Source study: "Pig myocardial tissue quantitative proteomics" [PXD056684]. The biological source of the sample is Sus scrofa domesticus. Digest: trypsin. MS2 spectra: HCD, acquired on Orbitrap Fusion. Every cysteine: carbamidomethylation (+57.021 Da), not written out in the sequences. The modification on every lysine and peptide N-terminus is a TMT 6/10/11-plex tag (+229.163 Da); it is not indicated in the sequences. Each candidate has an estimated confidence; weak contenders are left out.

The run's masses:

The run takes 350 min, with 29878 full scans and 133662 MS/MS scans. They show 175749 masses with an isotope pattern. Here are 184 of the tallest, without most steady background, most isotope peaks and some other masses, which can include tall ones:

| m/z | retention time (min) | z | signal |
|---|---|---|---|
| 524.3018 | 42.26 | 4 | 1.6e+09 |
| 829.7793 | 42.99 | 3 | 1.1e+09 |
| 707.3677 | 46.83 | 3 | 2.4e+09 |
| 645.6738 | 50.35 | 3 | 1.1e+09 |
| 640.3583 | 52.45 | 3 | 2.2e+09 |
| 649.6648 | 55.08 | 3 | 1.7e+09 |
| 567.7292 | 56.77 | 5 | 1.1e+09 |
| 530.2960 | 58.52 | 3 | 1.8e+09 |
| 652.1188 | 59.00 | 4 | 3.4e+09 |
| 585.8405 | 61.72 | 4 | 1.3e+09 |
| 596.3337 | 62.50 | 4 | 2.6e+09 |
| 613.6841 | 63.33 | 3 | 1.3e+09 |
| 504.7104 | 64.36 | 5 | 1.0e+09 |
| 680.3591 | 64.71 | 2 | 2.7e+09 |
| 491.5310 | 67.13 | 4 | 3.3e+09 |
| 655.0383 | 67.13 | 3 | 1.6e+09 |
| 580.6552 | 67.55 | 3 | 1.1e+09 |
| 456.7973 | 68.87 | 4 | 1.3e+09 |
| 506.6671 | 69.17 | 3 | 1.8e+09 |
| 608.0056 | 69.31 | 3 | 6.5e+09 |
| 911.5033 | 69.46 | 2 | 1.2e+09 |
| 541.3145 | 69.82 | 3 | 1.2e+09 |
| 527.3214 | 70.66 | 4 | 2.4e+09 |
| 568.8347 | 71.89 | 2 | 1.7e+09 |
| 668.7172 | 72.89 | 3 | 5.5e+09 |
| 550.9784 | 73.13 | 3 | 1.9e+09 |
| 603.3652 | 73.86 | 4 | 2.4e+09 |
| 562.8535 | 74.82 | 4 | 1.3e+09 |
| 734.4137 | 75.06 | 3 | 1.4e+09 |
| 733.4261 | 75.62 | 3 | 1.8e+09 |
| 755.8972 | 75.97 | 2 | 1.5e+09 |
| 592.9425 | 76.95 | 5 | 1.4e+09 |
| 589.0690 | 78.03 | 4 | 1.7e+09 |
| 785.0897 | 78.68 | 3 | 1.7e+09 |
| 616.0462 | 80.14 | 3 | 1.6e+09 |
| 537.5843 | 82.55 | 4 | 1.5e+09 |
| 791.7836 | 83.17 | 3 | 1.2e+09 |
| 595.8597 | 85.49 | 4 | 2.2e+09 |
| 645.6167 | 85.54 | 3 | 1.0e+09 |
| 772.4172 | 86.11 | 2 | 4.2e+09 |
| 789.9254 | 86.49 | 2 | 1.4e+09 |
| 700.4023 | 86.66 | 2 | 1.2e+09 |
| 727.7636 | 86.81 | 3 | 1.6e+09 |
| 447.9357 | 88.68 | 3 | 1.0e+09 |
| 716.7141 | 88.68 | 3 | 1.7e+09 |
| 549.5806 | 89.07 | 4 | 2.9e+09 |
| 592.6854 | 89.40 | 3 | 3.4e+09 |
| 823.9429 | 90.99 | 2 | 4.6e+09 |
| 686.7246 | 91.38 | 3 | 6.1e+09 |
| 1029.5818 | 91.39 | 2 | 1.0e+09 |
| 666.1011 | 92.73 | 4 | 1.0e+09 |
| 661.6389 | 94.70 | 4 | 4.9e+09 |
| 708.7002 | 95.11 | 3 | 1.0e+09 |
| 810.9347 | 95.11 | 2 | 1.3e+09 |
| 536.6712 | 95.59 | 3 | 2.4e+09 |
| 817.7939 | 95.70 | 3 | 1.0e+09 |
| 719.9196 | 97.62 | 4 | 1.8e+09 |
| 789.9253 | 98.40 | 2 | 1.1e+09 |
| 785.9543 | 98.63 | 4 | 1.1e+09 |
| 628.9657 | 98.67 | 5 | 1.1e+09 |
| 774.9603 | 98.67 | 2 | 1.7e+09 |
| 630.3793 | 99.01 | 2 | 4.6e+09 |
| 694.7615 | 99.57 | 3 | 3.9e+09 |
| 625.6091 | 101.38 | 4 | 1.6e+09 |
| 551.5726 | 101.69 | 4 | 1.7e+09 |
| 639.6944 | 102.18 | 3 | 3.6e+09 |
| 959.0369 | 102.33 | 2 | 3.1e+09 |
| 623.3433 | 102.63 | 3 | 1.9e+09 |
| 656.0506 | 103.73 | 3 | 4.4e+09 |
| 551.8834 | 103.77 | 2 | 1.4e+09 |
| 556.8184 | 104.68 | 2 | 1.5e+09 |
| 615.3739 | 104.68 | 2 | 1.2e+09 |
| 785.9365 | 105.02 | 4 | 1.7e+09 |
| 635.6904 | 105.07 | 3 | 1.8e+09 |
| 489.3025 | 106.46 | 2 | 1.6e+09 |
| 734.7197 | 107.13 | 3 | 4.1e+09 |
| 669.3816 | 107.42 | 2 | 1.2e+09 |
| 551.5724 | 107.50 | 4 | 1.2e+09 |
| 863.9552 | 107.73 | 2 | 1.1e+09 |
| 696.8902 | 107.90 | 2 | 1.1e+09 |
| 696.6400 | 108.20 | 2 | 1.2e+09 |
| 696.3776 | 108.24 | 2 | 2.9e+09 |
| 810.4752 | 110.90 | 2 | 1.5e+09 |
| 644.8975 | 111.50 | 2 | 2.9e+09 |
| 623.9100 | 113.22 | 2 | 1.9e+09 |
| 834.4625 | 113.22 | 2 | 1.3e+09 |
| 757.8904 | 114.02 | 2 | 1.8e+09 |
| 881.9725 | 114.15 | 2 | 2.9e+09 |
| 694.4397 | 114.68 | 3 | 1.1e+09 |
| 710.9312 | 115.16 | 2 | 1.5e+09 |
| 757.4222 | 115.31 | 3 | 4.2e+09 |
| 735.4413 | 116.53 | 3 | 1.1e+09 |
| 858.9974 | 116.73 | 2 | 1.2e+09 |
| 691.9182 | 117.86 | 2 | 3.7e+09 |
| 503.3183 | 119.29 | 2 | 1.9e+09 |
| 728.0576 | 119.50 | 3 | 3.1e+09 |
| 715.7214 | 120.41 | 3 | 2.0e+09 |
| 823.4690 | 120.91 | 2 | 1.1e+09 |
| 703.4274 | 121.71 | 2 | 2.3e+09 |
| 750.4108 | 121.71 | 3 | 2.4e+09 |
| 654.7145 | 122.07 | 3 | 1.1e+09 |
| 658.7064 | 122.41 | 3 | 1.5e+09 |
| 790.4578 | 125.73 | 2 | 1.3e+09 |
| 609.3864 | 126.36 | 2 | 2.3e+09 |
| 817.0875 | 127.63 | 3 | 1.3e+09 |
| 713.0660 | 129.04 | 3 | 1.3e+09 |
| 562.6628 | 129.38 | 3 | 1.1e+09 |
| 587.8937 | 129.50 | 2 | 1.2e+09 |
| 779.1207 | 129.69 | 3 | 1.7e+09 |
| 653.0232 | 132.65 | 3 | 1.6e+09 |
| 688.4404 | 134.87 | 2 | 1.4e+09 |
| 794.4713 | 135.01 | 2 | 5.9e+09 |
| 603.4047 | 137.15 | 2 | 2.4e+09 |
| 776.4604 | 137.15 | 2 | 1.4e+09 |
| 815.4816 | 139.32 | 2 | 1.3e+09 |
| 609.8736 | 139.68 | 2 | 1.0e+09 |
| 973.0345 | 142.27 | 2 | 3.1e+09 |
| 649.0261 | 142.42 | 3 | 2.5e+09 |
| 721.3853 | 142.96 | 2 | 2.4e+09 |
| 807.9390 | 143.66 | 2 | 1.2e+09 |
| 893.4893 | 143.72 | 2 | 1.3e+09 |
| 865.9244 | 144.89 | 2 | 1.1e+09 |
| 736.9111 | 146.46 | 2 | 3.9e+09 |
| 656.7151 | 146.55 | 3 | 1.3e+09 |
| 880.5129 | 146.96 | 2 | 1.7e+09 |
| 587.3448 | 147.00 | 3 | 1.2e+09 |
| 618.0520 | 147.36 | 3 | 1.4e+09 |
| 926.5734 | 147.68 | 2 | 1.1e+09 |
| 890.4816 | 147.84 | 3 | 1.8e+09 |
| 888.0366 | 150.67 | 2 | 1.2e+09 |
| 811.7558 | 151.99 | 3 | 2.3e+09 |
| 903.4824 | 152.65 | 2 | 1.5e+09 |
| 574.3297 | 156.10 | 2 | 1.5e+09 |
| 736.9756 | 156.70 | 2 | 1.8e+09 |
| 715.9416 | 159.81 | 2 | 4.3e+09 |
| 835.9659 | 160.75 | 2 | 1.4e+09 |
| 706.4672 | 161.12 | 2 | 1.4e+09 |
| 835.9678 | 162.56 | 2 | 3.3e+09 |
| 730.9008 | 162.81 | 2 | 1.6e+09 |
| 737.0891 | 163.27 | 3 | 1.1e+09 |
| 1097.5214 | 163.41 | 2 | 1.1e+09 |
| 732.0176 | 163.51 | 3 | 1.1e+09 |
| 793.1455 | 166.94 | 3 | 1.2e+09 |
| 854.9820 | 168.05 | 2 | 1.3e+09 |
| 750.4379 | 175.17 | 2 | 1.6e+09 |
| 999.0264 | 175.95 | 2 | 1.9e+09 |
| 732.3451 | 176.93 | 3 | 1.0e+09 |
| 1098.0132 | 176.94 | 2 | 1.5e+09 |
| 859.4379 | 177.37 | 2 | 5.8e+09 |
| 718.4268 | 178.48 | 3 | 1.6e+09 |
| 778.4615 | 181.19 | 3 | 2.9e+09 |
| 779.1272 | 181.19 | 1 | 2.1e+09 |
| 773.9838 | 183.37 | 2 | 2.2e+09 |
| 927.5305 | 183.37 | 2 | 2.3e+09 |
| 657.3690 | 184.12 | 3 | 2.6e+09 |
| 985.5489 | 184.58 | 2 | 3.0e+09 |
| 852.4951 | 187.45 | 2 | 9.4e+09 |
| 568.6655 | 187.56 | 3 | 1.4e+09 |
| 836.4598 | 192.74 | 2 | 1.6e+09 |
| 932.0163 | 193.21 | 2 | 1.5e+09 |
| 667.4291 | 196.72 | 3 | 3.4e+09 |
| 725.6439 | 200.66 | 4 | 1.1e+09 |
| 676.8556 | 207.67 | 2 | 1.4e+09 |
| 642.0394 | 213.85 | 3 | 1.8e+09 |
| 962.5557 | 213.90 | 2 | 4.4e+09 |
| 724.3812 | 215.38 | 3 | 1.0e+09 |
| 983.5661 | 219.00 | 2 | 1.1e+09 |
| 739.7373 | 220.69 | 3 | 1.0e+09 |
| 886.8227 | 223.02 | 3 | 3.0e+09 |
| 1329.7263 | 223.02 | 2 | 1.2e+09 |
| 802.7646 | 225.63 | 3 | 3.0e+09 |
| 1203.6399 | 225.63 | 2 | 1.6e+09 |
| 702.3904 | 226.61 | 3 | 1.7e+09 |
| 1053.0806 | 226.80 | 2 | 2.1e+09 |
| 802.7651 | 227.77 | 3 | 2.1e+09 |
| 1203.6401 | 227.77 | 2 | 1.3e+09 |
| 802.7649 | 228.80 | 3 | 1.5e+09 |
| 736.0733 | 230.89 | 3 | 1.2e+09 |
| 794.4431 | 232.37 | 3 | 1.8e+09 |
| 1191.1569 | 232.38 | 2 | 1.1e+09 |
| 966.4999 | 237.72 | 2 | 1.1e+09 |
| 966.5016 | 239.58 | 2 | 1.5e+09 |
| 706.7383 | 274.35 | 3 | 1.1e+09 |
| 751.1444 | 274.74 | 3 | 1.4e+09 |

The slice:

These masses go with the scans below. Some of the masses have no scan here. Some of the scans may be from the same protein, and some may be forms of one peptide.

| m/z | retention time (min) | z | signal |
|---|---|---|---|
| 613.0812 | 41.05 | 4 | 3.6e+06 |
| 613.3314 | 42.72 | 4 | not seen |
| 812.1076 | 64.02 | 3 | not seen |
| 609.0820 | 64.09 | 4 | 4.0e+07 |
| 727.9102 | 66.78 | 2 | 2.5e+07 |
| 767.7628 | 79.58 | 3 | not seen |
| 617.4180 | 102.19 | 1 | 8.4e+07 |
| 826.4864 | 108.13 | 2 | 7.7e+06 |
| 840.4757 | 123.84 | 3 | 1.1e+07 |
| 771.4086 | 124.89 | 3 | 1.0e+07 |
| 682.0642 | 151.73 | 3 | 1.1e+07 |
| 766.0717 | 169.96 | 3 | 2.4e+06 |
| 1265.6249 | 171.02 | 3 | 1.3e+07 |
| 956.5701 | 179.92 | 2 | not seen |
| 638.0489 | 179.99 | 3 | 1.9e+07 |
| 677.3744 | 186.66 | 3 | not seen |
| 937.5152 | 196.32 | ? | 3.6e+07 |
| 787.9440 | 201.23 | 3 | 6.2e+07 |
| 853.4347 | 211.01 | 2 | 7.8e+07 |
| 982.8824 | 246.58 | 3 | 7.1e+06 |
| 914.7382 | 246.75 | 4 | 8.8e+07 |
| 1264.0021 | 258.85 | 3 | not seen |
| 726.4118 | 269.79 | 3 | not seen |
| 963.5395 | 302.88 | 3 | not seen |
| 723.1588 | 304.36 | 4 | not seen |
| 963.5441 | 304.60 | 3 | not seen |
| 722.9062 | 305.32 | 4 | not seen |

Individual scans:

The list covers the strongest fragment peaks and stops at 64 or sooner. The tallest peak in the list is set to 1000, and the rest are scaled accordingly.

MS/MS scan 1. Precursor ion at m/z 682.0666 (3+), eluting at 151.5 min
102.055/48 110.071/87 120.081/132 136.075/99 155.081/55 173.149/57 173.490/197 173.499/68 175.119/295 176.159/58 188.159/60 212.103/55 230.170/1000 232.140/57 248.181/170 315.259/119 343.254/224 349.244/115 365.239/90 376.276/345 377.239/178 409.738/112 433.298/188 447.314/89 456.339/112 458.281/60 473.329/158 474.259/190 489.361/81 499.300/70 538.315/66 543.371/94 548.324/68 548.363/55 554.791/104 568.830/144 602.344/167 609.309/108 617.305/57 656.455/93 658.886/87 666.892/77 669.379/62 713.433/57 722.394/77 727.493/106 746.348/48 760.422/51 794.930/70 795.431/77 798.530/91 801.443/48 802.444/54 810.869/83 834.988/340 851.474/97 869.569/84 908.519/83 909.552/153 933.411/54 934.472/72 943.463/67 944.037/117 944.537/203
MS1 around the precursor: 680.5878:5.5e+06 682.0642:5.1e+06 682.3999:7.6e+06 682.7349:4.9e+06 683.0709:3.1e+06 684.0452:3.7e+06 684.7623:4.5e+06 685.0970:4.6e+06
Assigned peaks:
  376.276 y1
  433.298 y2
  548.324 y3
  409.738 y5++
  474.259 y6++
  794.930 y13++
  851.474 y14++
  343.254 b1
  456.339 b2
  543.371 b3
  656.455 b4
  727.493 b5
  798.530 b6
  869.569 b7
  801.443 y5-NH3
  315.259 a1
  102.055 imm(E)
  230.170 intact tag
  795.431 y13++ iso1
Top hit: LISLAAALDENRDGK (almost certain, 99%)
From: Mitochondrial proton/calcium exchanger protein (A0A4X1T0Y5)

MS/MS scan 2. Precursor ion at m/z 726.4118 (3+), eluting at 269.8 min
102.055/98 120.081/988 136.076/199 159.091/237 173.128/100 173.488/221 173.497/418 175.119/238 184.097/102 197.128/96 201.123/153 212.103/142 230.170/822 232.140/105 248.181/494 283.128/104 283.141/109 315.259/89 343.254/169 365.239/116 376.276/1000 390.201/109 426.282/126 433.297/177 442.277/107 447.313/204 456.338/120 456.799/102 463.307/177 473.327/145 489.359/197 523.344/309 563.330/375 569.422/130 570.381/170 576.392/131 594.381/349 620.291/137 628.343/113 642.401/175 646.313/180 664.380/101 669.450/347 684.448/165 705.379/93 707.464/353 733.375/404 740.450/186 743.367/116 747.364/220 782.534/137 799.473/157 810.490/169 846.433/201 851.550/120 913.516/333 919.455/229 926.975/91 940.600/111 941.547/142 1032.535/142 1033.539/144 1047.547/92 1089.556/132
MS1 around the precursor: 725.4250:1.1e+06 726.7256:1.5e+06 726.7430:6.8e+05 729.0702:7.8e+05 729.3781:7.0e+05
Assigned peaks:
  376.276 y1
  523.344 y2
  594.381 y3
  707.464 y4
  620.291 b4
  733.375 b5
  919.455 b6
  1032.535 b7
  1089.556 b8
  705.379 a5
  283.141 int(PNA)
  120.081 imm(F)
  159.091 imm(W)
  230.170 intact tag
  1033.539 b7 iso1
Top hit: MDGSIWLGPNAVLAFK (almost certain, 99%)
From: L-2-hydroxyglutarate dehydrogenase, mitochondrial (L2HGDH, A0A8D0Y2N7)

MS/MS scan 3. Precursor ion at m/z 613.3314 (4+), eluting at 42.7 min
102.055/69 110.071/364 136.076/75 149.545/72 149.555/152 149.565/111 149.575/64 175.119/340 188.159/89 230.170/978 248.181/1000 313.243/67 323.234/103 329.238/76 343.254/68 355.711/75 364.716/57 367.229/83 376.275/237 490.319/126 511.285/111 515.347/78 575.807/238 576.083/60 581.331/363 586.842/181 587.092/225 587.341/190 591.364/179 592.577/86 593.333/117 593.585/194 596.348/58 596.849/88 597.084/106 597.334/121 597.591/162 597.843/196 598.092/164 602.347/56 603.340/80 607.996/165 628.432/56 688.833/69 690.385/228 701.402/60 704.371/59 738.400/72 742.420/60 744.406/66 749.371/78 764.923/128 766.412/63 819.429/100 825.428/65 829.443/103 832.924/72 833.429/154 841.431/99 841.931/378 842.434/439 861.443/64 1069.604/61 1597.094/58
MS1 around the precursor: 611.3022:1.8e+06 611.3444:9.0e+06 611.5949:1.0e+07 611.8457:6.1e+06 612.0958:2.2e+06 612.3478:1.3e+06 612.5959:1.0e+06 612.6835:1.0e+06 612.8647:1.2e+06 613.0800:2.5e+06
Assigned peaks:
  376.275 y1
  490.319 y2
  591.364 y3
  364.716 y4++
  329.238 b1
  602.347 b3
  861.443 b10++
  355.711 y4-H2O++
  597.084 parent-CH4SO++++
  102.055 imm(E)
  110.071 imm(H)
  230.170 intact tag
  597.334 parent-CH4SO++++ iso1
Top hit: VICEM[Oxidation]KVEEEHTNK as its M+1 isotope (more likely than not, 80%); or another sequence or form (less likely, 20%)
From: Acyl-coenzyme A thioesterase 13 (ACOT13, A0A8D2BPI2), if the peptide is right

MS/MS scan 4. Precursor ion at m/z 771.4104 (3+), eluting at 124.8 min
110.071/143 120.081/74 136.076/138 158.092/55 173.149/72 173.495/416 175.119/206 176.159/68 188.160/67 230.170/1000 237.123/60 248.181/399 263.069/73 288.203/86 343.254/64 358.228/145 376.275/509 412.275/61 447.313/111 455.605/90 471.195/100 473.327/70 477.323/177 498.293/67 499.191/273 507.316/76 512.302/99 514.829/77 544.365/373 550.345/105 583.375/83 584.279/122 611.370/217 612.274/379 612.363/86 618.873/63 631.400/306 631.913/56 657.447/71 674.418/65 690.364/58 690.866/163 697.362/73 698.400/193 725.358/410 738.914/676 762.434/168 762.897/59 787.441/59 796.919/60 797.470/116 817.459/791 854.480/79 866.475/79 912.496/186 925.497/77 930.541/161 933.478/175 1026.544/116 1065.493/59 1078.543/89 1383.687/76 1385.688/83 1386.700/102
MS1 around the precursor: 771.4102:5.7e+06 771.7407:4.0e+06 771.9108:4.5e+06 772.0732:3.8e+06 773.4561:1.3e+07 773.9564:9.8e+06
Assigned peaks:
  376.275 y1
  447.313 y2
  544.365 y3
  631.400 y4
  762.434 y5
  925.497 y6
  1026.544 y7
  358.228 b2
  512.302 b4
  611.370 b5
  698.400 b6
  797.470 b7
  912.496 b8
  1383.687 y10-NH3
  583.375 a5
  136.076 imm(Y)
  230.170 intact tag
Top hit: GAPGVSVDM[Oxidation]NITYMSPAK (highly likely, 90%)
From: Acyl-coenzyme A thioesterase 13 (ACOT13, A0A8D2BPI2)

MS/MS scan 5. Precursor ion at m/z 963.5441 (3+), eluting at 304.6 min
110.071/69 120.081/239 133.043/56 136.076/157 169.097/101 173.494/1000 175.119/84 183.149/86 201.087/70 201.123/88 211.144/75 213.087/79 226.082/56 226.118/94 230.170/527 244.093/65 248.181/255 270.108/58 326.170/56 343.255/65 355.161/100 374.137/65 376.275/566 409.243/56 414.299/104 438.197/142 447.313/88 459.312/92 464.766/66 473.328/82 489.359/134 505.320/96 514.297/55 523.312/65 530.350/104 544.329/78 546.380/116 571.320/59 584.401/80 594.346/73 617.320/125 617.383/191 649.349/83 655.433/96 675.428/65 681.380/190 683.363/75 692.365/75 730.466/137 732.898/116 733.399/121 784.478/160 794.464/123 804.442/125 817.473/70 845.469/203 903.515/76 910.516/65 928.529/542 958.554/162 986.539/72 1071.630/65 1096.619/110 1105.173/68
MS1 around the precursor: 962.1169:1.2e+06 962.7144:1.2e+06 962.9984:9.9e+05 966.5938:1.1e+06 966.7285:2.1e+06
Assigned peaks:
  376.275 y1
  523.312 y2
  594.346 y3
  681.380 y4
  794.464 y5
  343.255 b1
  584.401 b4
  655.433 b5
  784.478 b6
  928.529 b8
  1096.619 b10
  459.312 y2-CH4SO
  530.350 y3-CH4SO
  617.383 y4-CH4SO
  730.466 y5-CH4SO
  910.516 b8-H2O
  226.118 int(PAG)
  355.161 int(PAGE)
  230.170 intact tag
Top hit: LGLAAEGSPAGETVISVAELISAM[Oxidation]K (highly likely, 90%)
From: Mitochondrial proton/calcium exchanger protein (A0A4X1T0Y5)

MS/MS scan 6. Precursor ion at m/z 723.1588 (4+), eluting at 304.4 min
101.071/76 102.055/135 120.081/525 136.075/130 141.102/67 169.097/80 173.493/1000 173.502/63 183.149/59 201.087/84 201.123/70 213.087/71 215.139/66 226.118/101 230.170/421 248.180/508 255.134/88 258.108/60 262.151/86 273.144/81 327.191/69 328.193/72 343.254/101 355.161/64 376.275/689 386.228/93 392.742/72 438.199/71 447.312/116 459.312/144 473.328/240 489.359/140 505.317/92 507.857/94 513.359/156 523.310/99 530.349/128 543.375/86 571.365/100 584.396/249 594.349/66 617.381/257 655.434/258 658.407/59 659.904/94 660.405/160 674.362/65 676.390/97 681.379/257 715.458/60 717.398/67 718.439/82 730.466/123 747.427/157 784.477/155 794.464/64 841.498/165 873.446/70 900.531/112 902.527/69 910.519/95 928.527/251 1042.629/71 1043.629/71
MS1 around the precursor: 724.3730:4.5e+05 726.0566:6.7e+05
Assigned peaks:
  376.275 y1
  523.310 y2
  594.349 y3
  681.379 y4
  794.464 y5
  343.254 b1
  513.359 b3
  584.396 b4
  655.434 b5
  784.477 b6
  841.498 b7
  928.527 b8
  459.312 y2-CH4SO
  530.349 y3-CH4SO
  617.381 y4-CH4SO
  730.466 y5-CH4SO
  1043.629 y8-CH4SO
  910.519 b8-H2O
  900.531 a8
  226.118 int(PAG)
  258.108 int(AEG)
  355.161 int(PAGE)
  102.055 imm(E)
  230.170 intact tag
Top hit: LGLAAEGSPAGETVISVAELISAM[Oxidation]K as its M+1 isotope (almost certain, 99%)
From: Mitochondrial proton/calcium exchanger protein (A0A4X1T0Y5)

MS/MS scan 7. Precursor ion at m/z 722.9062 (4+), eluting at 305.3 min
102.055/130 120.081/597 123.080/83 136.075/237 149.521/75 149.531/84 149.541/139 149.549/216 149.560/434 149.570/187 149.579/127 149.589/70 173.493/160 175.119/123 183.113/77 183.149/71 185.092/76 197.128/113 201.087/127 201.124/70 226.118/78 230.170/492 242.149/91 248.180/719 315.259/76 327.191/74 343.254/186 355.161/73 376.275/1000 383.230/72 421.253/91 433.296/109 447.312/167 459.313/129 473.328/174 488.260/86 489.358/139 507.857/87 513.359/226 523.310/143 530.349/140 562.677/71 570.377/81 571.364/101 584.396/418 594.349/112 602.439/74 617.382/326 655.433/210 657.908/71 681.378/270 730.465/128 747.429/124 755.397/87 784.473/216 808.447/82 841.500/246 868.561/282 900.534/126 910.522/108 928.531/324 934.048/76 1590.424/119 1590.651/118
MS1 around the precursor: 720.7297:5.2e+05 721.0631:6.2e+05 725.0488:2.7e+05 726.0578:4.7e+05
The same neutral mass as scan 5, at another charge. Recurring here: scan 5's b4, b5, b6, b8, y1, y2, y3 and y4.
Assigned peaks:
  376.275 y1
  523.310 y2
  594.349 y3
  681.378 y4
  343.254 b1
  513.359 b3
  584.396 b4
  655.433 b5
  784.473 b6
  841.500 b7
  928.531 b8
  459.313 y2-CH4SO
  530.349 y3-CH4SO
  617.382 y4-CH4SO
  730.465 y5-CH4SO
  910.522 b8-H2O
  315.259 a1
  900.534 a8
  226.118 int(PAG)
  242.149 int(GLA)
  355.161 int(PAGE)
  102.055 imm(E)
  230.170 intact tag
Top hit: LGLAAEGSPAGETVISVAELISAM[Oxidation]K (highly likely, 90%)
From: Mitochondrial proton/calcium exchanger protein (A0A4X1T0Y5)

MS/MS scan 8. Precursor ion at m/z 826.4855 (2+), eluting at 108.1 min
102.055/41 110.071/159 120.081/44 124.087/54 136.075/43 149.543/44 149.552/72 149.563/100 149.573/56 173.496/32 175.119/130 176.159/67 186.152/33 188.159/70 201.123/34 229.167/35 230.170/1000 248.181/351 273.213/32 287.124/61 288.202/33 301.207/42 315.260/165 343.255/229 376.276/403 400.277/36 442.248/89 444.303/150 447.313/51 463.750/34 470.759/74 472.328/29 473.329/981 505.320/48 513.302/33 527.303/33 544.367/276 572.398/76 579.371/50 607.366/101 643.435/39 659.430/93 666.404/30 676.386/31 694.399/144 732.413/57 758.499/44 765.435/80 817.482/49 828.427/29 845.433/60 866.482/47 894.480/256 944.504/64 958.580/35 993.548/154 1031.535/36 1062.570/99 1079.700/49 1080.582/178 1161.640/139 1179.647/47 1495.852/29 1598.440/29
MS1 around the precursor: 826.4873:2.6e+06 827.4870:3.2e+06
Assigned peaks:
  376.276 y1
  473.329 y2
  572.398 y3
  659.430 y4
  758.499 y5
  958.580 y7
  343.255 b1
  444.303 b2
  607.366 b3
  694.399 b4
  765.435 b5
  894.480 b6
  993.548 b7
  1080.582 b8
  1179.647 b9
  676.386 b4-H2O
  1062.570 b8-H2O
  1161.640 b9-H2O
  315.260 a1
  579.371 a3
  666.404 a4
  866.482 a6
  817.482 parent-H2O++
  102.055 imm(E)
  136.075 imm(Y)
  230.170 intact tag
Top hit: LTYSAEVSVPK (almost certain, 99%)
From: Leukotriene A(4) hydrolase (LTA4H, A0A8D0PU24)

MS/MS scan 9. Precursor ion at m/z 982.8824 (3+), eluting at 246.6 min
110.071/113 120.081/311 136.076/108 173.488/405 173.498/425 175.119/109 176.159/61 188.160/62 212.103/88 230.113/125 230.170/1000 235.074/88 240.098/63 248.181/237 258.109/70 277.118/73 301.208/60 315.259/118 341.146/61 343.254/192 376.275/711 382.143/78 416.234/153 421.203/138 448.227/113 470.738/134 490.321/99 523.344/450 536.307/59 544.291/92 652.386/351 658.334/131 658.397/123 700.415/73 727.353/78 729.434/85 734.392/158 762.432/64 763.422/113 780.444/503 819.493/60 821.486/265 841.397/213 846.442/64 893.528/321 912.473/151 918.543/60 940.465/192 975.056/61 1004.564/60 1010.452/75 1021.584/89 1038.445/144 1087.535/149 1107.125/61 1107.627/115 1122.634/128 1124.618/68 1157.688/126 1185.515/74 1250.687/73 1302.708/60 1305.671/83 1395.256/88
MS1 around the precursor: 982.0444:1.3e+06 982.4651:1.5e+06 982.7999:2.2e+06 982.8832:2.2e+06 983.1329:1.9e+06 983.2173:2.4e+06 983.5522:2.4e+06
Assigned peaks:
  376.275 y1
  536.307 y2
  819.493 y5
  1157.688 y8
  821.486 y12++
  1107.125 y17++
  1302.708 y20++
  343.254 b1
  490.321 b2
  734.392 b4
  1305.671 b9
  315.259 a1
  120.081 imm(F)
  230.170 intact tag
  1107.627 y17++ iso1
Top hit: LFEDELTLDNLTRPQLVALCK (highly likely, 90%)
From: Mitochondrial proton/calcium exchanger protein (A0A4X1T0Y5)

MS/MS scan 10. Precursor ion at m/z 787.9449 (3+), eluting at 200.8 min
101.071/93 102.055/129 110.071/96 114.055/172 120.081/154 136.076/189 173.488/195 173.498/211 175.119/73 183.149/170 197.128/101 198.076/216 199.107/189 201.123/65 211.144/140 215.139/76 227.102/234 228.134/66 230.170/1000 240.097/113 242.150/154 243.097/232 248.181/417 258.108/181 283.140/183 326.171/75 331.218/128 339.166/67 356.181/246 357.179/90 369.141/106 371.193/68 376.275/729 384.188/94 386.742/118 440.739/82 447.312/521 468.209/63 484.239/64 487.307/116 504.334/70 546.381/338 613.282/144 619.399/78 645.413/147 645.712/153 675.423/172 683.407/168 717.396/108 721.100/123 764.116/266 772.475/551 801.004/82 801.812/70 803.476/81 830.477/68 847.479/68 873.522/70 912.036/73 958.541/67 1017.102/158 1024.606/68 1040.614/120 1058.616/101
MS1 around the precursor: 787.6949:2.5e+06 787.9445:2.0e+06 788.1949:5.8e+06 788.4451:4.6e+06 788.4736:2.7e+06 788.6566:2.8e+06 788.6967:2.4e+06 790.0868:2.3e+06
Assigned peaks: nothing assigned
Top hit: no peptide assigned

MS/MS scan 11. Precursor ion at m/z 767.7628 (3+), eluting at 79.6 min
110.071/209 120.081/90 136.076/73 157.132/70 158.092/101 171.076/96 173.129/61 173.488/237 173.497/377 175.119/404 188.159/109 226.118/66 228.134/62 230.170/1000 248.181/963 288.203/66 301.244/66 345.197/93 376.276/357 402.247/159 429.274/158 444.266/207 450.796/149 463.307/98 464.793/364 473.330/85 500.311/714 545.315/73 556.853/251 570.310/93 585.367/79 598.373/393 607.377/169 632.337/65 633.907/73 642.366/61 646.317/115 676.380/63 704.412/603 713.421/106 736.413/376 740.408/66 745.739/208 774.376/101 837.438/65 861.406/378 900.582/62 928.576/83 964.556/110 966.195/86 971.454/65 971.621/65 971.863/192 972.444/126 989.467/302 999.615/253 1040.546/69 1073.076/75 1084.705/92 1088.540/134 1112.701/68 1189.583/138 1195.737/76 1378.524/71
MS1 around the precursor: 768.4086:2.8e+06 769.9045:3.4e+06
Assigned peaks:
  175.119 y1
  288.203 y2
  402.247 y3
  646.317 y5
  774.376 y6
  861.406 y7
  989.467 y8
  1088.540 y9
  1189.583 y10
  429.274 b6++
  928.576 b7
  464.793 b7++
  999.615 b8
  500.311 b8++
  1112.701 b9
  556.853 b9++
  607.377 b10++
  158.092 y1-NH3
  971.454 y8-H2O
  972.444 y8-NH3
  1195.737 b10-H2O
  598.373 b10-H2O++
  900.582 a7
  971.621 a8
  1084.705 a9
  230.170 intact tag
Top hit: RVLTGTAALTVQSQEDNLR (almost certain, 99%)
From: Leukotriene A(4) hydrolase (LTA4H, A0A8D0PU24)

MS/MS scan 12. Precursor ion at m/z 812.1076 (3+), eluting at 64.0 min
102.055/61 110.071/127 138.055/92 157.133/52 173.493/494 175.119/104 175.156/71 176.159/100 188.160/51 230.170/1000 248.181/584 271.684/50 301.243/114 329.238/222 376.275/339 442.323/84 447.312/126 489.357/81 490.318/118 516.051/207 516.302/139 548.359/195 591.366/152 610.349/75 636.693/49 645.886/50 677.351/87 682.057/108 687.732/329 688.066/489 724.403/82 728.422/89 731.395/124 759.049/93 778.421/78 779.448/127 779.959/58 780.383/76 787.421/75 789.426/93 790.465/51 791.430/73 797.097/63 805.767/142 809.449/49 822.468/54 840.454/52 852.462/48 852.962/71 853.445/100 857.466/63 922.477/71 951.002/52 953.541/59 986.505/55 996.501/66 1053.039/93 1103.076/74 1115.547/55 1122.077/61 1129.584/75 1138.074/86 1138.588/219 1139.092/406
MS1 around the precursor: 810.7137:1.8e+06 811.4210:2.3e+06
Assigned peaks:
  376.275 y1
  490.318 y2
  591.366 y3
  728.422 y4
  857.466 y5
  986.505 y6
  1115.547 y7
  996.501 y12++
  1053.039 y13++
  329.238 b1
  442.323 b2
  731.395 b4
  610.349 b6++
  724.403 b8++
  853.445 b10++
  301.243 a1
  805.767 parent-H2O+++
  102.055 imm(E)
  110.071 imm(H)
  230.170 intact tag
Top hit: VICEMKVEEEHTNK as its M+1 isotope (almost certain, 99%)
From: Acyl-coenzyme A thioesterase 13 (ACOT13, A0A8D2BPI2)

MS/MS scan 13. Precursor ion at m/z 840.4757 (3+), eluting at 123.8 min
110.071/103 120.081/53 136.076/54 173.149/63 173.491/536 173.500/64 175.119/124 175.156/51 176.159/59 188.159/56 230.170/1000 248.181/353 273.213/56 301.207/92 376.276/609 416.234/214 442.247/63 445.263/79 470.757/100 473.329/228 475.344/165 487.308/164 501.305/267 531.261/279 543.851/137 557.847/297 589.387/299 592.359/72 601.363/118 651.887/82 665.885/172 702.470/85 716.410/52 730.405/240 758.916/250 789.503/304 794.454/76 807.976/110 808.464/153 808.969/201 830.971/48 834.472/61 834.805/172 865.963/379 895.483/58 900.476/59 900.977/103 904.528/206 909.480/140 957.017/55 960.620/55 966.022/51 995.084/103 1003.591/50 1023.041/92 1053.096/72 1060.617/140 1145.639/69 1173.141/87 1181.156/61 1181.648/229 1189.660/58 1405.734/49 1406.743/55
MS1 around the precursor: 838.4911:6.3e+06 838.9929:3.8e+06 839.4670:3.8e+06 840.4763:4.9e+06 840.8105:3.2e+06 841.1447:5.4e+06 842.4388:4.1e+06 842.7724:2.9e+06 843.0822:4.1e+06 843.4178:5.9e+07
Assigned peaks:
  376.276 y1
  475.344 y2
  589.387 y3
  702.470 y4
  789.503 y5
  904.528 y6
  1003.591 y7
  1060.617 y8
  1189.660 y9
  1405.734 y11
  995.084 y14++
  301.207 b1
  416.234 b2
  531.261 b3
  501.305 b5++
  557.847 b6++
  601.363 b7++
  665.885 b8++
  730.405 b9++
  758.916 b10++
  865.963 b12++
  909.480 b13++
  966.022 b14++
  1023.041 b15++
  592.359 b7-H2O++
  900.476 b13-H2O++
  957.017 b14-H2O++
  273.213 a1
  834.472 parent-H2O+++
  834.805 parent-NH3+++
  230.170 intact tag
  900.977 b13-H2O++ iso1
  1406.743 y11 iso1
Top hit: ADDKLISEEGVDSLNVK (almost certain, 99%)
From: Mitochondrial proton/calcium exchanger protein (A0A4X1T0Y5)

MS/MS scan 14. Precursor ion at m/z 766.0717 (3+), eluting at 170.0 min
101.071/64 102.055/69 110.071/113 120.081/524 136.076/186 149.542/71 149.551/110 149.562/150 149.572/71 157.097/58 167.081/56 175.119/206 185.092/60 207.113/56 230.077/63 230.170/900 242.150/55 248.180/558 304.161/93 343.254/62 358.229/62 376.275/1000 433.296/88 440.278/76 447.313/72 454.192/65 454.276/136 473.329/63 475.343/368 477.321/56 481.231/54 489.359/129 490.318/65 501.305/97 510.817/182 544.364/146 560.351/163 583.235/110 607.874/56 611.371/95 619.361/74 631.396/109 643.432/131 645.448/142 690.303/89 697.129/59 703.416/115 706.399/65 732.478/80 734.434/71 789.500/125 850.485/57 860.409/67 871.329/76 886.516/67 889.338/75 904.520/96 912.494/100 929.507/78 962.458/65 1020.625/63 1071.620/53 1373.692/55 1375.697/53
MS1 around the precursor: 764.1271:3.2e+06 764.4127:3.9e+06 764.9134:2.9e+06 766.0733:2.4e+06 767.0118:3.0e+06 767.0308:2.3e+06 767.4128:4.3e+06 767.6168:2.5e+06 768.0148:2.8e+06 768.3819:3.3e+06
Relative to scan 4, the neutral mass is about 16.02 Da lighter. The peaks in common include scan 4's b2, b5, b8, y1, y2, y3 and y4.
Assigned peaks:
  376.275 y1
  447.313 y2
  544.364 y3
  631.396 y4
  358.229 b2
  611.371 b5
  912.494 b8
  136.076 imm(Y)
  230.170 intact tag
Top hit: GAPGVSVDMNITYMSPAK (highly likely, 90%)
From: Acyl-coenzyme A thioesterase 13 (ACOT13, A0A8D2BPI2)

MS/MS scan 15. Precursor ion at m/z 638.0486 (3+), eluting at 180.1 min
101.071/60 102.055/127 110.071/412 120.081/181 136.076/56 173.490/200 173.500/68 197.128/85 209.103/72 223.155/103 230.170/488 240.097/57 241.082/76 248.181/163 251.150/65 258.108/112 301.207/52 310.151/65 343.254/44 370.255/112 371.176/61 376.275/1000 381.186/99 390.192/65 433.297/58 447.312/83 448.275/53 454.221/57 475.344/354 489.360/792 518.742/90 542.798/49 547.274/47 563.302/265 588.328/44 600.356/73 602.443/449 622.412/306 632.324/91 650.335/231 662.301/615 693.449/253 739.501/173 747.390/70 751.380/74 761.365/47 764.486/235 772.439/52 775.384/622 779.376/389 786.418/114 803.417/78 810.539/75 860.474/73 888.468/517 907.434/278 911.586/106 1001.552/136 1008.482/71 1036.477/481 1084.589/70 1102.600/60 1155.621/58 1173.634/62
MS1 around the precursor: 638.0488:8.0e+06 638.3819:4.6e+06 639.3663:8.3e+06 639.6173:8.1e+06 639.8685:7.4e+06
Assigned peaks:
  376.275 y1
  489.360 y2
  602.443 y3
  739.501 y4
  370.255 y4++
  810.539 y5
  911.586 y6
  547.274 b3
  662.301 b4
  775.384 b5
  888.468 b6
  1001.552 b7
  1102.600 b8
  1173.634 b9
  1084.589 b8-H2O
  1155.621 b9-H2O
  747.390 a5
  860.474 a6
  209.103 int(AH)
  223.155 int(HI-CO)
  251.150 int(HI)
  310.151 int(TAH)
  102.055 imm(E)
  110.071 imm(H)
  230.170 intact tag
Top hit: MGEDILITAHILK (almost certain, 99%)
From: Acyl-coenzyme A thioesterase 13 (ACOT13, A0A8D2BPI2)
Probable second peptide in the scan: AFDSEQEIAAFVK, charge 3, m/z 638.35; its peaks: b2 448.275, y2 475.344, b3 563.302, y3 622.412, b4 650.335, y4 693.449, y5 764.486, b5 779.376, b6 907.434, b7 1036.477

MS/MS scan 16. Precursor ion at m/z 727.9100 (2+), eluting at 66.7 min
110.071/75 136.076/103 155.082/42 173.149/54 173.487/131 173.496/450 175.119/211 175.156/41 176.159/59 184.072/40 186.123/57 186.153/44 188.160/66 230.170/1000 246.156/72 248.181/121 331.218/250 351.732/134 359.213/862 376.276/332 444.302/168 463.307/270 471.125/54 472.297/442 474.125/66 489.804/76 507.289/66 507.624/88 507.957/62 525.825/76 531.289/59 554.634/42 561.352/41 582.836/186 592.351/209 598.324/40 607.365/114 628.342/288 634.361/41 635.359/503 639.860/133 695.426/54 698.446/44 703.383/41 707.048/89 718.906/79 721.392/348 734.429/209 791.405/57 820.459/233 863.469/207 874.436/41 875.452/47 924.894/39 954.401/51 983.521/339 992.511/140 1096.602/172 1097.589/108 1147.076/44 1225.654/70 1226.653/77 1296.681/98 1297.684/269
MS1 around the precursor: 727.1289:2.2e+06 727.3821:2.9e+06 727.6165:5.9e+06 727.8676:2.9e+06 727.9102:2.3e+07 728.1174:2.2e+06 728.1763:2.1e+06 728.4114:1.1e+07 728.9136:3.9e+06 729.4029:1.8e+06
Assigned peaks:
  376.276 y1
  463.307 y2
  592.351 y3
  721.392 y4
  820.459 y5
  983.521 y6
  1096.602 y7
  359.213 b1
  472.297 b2
  635.359 b3
  734.429 b4
  863.469 b5
  992.511 b6
  703.383 y4-H2O
  331.218 a1
  444.302 a2
  607.365 a3
  718.906 parent-H2O++
  136.076 imm(Y)
  230.170 intact tag
Top hit: EIYVEESK (almost certain, 99%)
From: Mitochondrial proton/calcium exchanger protein (A0A4X1T0Y5)

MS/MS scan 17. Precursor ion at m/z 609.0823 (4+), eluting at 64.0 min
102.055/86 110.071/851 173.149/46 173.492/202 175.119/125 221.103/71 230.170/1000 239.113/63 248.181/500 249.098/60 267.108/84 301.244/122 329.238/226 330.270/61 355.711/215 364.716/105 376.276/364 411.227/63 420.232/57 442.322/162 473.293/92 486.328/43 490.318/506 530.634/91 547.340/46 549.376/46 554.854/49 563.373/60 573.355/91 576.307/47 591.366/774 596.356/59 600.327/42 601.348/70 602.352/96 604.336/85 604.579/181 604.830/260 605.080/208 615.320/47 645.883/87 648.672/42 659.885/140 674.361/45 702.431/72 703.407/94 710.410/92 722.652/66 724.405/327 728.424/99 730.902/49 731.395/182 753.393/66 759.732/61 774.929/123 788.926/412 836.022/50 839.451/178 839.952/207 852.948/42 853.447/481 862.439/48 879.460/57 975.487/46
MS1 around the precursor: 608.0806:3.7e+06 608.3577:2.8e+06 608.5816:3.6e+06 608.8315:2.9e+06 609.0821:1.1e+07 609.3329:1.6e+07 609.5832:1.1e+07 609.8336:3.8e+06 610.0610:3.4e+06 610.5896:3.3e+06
Assigned peaks:
  376.276 y1
  490.318 y2
  591.366 y3
  728.424 y4
  364.716 y4++
  329.238 b1
  442.322 b2
  602.352 b3
  731.395 b4
  862.439 b5
  659.885 b7++
  724.405 b8++
  788.926 b9++
  853.447 b10++
  648.672 b12+++
  473.293 y2-NH3
  573.355 y3-H2O
  710.410 y4-H2O
  355.711 y4-H2O++
  839.451 y5-H2O
  420.232 y5-H2O++
  601.348 b6-H2O++
  301.244 a1
  604.579 parent-H2O++++
  604.830 parent-NH3++++
  221.103 int(HT-H2O)
  239.113 int(HT)
  249.098 int(EH-H2O)
  267.108 int(EH)
  102.055 imm(E)
  110.071 imm(H)
  230.170 intact tag
  605.080 parent-NH3++++ iso1
Top hit: VICEMKVEEEHTNK (almost certain, 99%)
From: Acyl-coenzyme A thioesterase 13 (ACOT13, A0A8D2BPI2)

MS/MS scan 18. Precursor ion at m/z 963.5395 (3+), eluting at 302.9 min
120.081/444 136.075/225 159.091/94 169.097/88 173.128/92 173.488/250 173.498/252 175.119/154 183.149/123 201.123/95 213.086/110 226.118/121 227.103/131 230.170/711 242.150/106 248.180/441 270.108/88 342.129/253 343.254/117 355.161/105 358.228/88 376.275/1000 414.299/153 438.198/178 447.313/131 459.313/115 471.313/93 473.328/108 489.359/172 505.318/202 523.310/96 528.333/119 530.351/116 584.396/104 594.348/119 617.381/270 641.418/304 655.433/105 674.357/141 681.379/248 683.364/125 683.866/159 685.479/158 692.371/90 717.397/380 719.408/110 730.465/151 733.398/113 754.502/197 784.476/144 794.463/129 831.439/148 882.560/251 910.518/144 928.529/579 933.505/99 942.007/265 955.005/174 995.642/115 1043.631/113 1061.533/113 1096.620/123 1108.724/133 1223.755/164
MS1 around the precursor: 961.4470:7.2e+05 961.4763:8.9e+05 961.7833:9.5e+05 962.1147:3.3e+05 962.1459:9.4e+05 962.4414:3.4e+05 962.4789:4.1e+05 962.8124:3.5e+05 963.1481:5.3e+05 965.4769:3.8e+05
The same neutral mass as scan 7, in a different charge state, but 2 min earlier. The peaks in common include that scan's b4, b5, b6, b8, y1, y2, y3 and y4.
Assigned peaks:
  376.275 y1
  523.310 y2
  594.348 y3
  681.379 y4
  794.463 y5
  343.254 b1
  584.396 b4
  655.433 b5
  784.476 b6
  928.529 b8
  1096.620 b10
  459.313 y2-CH4SO
  530.351 y3-CH4SO
  617.381 y4-CH4SO
  730.465 y5-CH4SO
  1043.631 y8-CH4SO
  910.518 b8-H2O
  226.118 int(PAG)
  242.150 int(GLA)
  355.161 int(PAGE)
  230.170 intact tag
Top hit: LGLAAEGSPAGETVISVAELISAM[Oxidation]K (highly likely, 90%)
From: Mitochondrial proton/calcium exchanger protein (A0A4X1T0Y5)

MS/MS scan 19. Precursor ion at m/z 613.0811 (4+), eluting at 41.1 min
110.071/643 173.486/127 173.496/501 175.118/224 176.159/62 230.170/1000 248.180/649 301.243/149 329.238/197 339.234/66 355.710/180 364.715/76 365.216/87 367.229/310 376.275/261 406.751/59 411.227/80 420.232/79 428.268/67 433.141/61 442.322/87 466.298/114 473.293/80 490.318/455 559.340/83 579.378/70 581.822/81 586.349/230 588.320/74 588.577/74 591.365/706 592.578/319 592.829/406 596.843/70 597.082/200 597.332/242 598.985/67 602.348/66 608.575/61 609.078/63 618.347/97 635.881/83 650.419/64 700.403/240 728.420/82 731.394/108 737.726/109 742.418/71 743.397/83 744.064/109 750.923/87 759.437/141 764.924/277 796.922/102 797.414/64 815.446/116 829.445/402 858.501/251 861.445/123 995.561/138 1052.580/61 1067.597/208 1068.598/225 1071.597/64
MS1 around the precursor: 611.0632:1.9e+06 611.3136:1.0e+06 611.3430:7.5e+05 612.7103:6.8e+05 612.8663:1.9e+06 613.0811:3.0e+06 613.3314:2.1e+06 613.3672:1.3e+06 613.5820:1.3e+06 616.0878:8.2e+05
Compared with scan 17, this peptide measures about 16.00 Da heavier. The peaks in common include that scan's b2, b3, b4, y1, y2, y3, y4 and y4++. Shifted by that mass, divided by the ion's charge: that scan's b9++ to 796.922, b10++ to 861.445.
Assigned peaks:
  376.275 y1
  490.318 y2
  591.365 y3
  728.420 y4
  364.715 y4++
  329.238 b1
  442.322 b2
  602.348 b3
  731.394 b4
  618.347 b6++
  796.922 b9++
  861.445 b10++
  473.293 y2-NH3
  355.710 y4-H2O++
  420.232 y5-H2O++
  301.243 a1
  597.082 parent-CH4SO++++
  608.575 parent-H2O++++
  110.071 imm(H)
  230.170 intact tag
  597.332 parent-CH4SO++++ iso1
Top hit: VICEM[Oxidation]KVEEEHTNK (almost certain, 99%)
From: Acyl-coenzyme A thioesterase 13 (ACOT13, A0A8D2BPI2)
Probable second peptide in the scan: HVLATLGER, charge 2, m/z 612.87; its peaks: y1 175.118, b2 466.298, b3 579.378, b4 650.419, y7 759.437, y8 858.501

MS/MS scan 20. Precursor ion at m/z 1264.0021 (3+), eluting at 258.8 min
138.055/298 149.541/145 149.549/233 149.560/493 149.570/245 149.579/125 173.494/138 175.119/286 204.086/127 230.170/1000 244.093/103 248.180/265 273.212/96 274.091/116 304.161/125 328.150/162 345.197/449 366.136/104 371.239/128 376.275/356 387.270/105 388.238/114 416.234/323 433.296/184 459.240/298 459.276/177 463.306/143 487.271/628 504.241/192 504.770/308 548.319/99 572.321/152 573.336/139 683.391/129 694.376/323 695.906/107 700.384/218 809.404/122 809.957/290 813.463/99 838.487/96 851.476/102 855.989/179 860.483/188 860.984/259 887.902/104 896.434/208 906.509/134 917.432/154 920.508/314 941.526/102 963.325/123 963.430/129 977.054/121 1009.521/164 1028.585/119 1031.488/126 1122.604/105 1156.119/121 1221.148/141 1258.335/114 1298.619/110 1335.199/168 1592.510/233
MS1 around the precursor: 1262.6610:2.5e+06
Assigned peaks:
  376.275 y1
  463.306 y2
  694.376 y4
  809.404 y5
  896.434 y6
  1009.521 y7
  1122.604 y8
  345.197 b1
  416.234 b2
  487.271 b3
  683.391 b5
  855.989 b12++
  920.508 b13++
  977.054 b14++
  1156.119 b17++
  388.238 a2
  459.276 a3
  1258.335 parent-NH3+++
  230.170 intact tag
Top hit: DAAPVLEGLKEEEITQEEIDLLSDACSK (almost certain, 99%)
From: Mitochondrial proton/calcium exchanger protein (A0A4X1T0Y5)

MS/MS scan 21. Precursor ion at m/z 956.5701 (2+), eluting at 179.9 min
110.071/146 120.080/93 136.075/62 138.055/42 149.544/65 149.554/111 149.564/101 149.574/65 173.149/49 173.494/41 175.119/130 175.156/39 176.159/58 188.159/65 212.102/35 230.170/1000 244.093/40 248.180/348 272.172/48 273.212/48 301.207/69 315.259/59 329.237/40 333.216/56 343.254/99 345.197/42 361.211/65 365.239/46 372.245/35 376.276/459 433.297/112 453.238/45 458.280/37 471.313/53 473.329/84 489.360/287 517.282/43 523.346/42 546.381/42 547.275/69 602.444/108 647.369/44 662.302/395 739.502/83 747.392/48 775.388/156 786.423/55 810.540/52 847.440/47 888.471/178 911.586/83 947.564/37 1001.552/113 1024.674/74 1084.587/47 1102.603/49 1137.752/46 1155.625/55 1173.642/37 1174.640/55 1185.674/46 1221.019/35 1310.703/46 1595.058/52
The same neutral mass as scan 15, in a different charge state and at about the same time. Shared peaks include scan 15's b8, b9, y1, y2, y3, y4, y5 and y6.
Assigned peaks:
  376.276 y1
  489.360 y2
  602.444 y3
  739.502 y4
  810.540 y5
  911.586 y6
  1024.674 y7
  1137.752 y8
  361.211 b1
  547.275 b3
  662.302 b4
  775.388 b5
  888.471 b6
  1001.552 b7
  1102.603 b8
  1173.642 b9
  1310.703 b10
  1084.587 b8-H2O
  1155.625 b9-H2O
  333.216 a1
  747.392 a5
  947.564 parent-H2O++
  110.071 imm(H)
  230.170 intact tag
Top hit: MGEDILITAHILK (almost certain, 99%)
From: Acyl-coenzyme A thioesterase 13 (ACOT13, A0A8D2BPI2)

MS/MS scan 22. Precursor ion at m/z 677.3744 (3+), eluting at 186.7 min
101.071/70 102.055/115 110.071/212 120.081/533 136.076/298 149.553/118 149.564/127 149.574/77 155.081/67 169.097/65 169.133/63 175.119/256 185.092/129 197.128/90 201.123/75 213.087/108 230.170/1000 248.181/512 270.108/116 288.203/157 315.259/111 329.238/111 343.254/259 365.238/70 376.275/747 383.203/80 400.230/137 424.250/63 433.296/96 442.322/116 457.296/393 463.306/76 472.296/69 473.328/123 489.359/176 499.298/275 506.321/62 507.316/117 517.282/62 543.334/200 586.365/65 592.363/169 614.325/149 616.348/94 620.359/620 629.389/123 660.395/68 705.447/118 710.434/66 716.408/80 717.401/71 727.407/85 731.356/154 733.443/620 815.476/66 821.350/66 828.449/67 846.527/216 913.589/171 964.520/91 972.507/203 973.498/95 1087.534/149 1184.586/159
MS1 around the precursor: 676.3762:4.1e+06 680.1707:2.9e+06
Assigned peaks:
  175.119 y1
  400.230 y4
  499.298 y5
  614.325 y6
  727.407 y7
  828.449 y8
  972.507 y10
  1087.534 y11
  1184.586 y12
  329.238 b1
  457.296 b2
  620.359 b3
  733.443 b4
  846.527 b5
  383.203 y4-NH3
  592.363 a3
  705.447 a4
  270.108 int(PDG)
  101.071 imm(Q)
  136.076 imm(Y)
  230.170 intact tag
Top hit: VQYLLPDGSTLDVGPAR (almost certain, 99%)
From: Beta-centractin (A0A8D0Q9M1)

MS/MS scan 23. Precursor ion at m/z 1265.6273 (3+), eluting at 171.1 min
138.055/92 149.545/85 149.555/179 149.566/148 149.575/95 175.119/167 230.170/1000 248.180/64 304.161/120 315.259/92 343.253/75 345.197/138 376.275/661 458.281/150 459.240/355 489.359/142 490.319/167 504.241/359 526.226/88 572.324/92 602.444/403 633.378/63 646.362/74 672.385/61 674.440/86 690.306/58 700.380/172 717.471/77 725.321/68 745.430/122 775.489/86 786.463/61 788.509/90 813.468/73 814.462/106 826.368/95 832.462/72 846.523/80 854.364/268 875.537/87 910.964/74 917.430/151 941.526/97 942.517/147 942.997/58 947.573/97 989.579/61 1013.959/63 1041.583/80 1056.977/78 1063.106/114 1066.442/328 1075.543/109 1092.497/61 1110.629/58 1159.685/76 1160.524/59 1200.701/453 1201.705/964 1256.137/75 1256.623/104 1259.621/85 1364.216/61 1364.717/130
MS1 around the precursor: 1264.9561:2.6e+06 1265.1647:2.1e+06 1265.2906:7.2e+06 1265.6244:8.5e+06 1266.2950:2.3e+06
Assigned peaks: nothing assigned
Top hit: no reliable match

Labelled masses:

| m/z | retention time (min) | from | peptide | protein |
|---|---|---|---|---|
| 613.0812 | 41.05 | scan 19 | VICEM[Oxidation]KVEEEHTNK | ACOT13 |
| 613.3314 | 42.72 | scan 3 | VICEM[Oxidation]KVEEEHTNK as its M+1 isotope (uncertain) | ACOT13, if the peptide is right |
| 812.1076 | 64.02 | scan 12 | VICEMKVEEEHTNK as its M+1 isotope | ACOT13 |
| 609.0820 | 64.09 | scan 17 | VICEMKVEEEHTNK | ACOT13 |
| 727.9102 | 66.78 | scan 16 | EIYVEESK | Mitochondrial proton/calcium exchanger protein (A0A4X1T0Y5) |
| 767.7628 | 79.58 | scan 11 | RVLTGTAALTVQSQEDNLR | LTA4H |
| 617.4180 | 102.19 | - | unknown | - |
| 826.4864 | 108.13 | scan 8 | LTYSAEVSVPK | LTA4H |
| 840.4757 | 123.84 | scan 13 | ADDKLISEEGVDSLNVK | Mitochondrial proton/calcium exchanger protein (A0A4X1T0Y5) |
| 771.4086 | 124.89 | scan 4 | GAPGVSVDM[Oxidation]NITYMSPAK | ACOT13 |
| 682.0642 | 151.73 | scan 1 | LISLAAALDENRDGK | Mitochondrial proton/calcium exchanger protein (A0A4X1T0Y5) |
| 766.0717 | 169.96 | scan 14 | GAPGVSVDMNITYMSPAK | ACOT13 |
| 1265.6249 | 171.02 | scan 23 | unknown | - |
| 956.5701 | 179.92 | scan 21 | MGEDILITAHILK | ACOT13 |
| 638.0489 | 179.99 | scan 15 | MGEDILITAHILK | ACOT13 |
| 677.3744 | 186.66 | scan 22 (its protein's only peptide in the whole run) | VQYLLPDGSTLDVGPAR | Beta-centractin (A0A8D0Q9M1) (rests on one peptide) |
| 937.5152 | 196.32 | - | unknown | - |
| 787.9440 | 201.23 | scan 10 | unknown | - |
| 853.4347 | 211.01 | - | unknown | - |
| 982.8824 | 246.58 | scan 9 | LFEDELTLDNLTRPQLVALCK | Mitochondrial proton/calcium exchanger protein (A0A4X1T0Y5) |
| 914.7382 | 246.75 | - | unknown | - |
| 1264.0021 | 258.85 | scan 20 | DAAPVLEGLKEEEITQEEIDLLSDACSK | Mitochondrial proton/calcium exchanger protein (A0A4X1T0Y5) |
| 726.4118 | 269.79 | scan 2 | MDGSIWLGPNAVLAFK | L2HGDH |
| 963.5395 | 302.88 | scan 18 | LGLAAEGSPAGETVISVAELISAM[Oxidation]K | Mitochondrial proton/calcium exchanger protein (A0A4X1T0Y5) |
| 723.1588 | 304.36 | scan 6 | LGLAAEGSPAGETVISVAELISAM[Oxidation]K as its M+1 isotope | Mitochondrial proton/calcium exchanger protein (A0A4X1T0Y5) |
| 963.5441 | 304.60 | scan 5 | LGLAAEGSPAGETVISVAELISAM[Oxidation]K | Mitochondrial proton/calcium exchanger protein (A0A4X1T0Y5) |
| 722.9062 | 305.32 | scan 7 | LGLAAEGSPAGETVISVAELISAM[Oxidation]K | Mitochondrial proton/calcium exchanger protein (A0A4X1T0Y5) |

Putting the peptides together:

- Scans 1, 5, 6, 7, 9, 13, 16, 18 and 20: 6 peptides of Mitochondrial proton/calcium exchanger protein (A0A4X1T0Y5). These scans cover residues 291-311, 337-353, 508-535, 577-584, 616-640 and 650-664 of its 974 residues.
- Scans 4, 12, 14, 15, 17, 19 and 21: 3 peptides of Acyl-coenzyme A thioesterase 13 (ACOT13, A0A8D2BPI2). These scans cover residues 38-51 and 78-108 of its 141 residues. Scan 3 may belong here too.
- Scans 8 and 11: 2 peptides of Leukotriene A(4) hydrolase (LTA4H, A0A8D0PU24). These scans cover residues 33-51 and 155-165 of its 612 residues.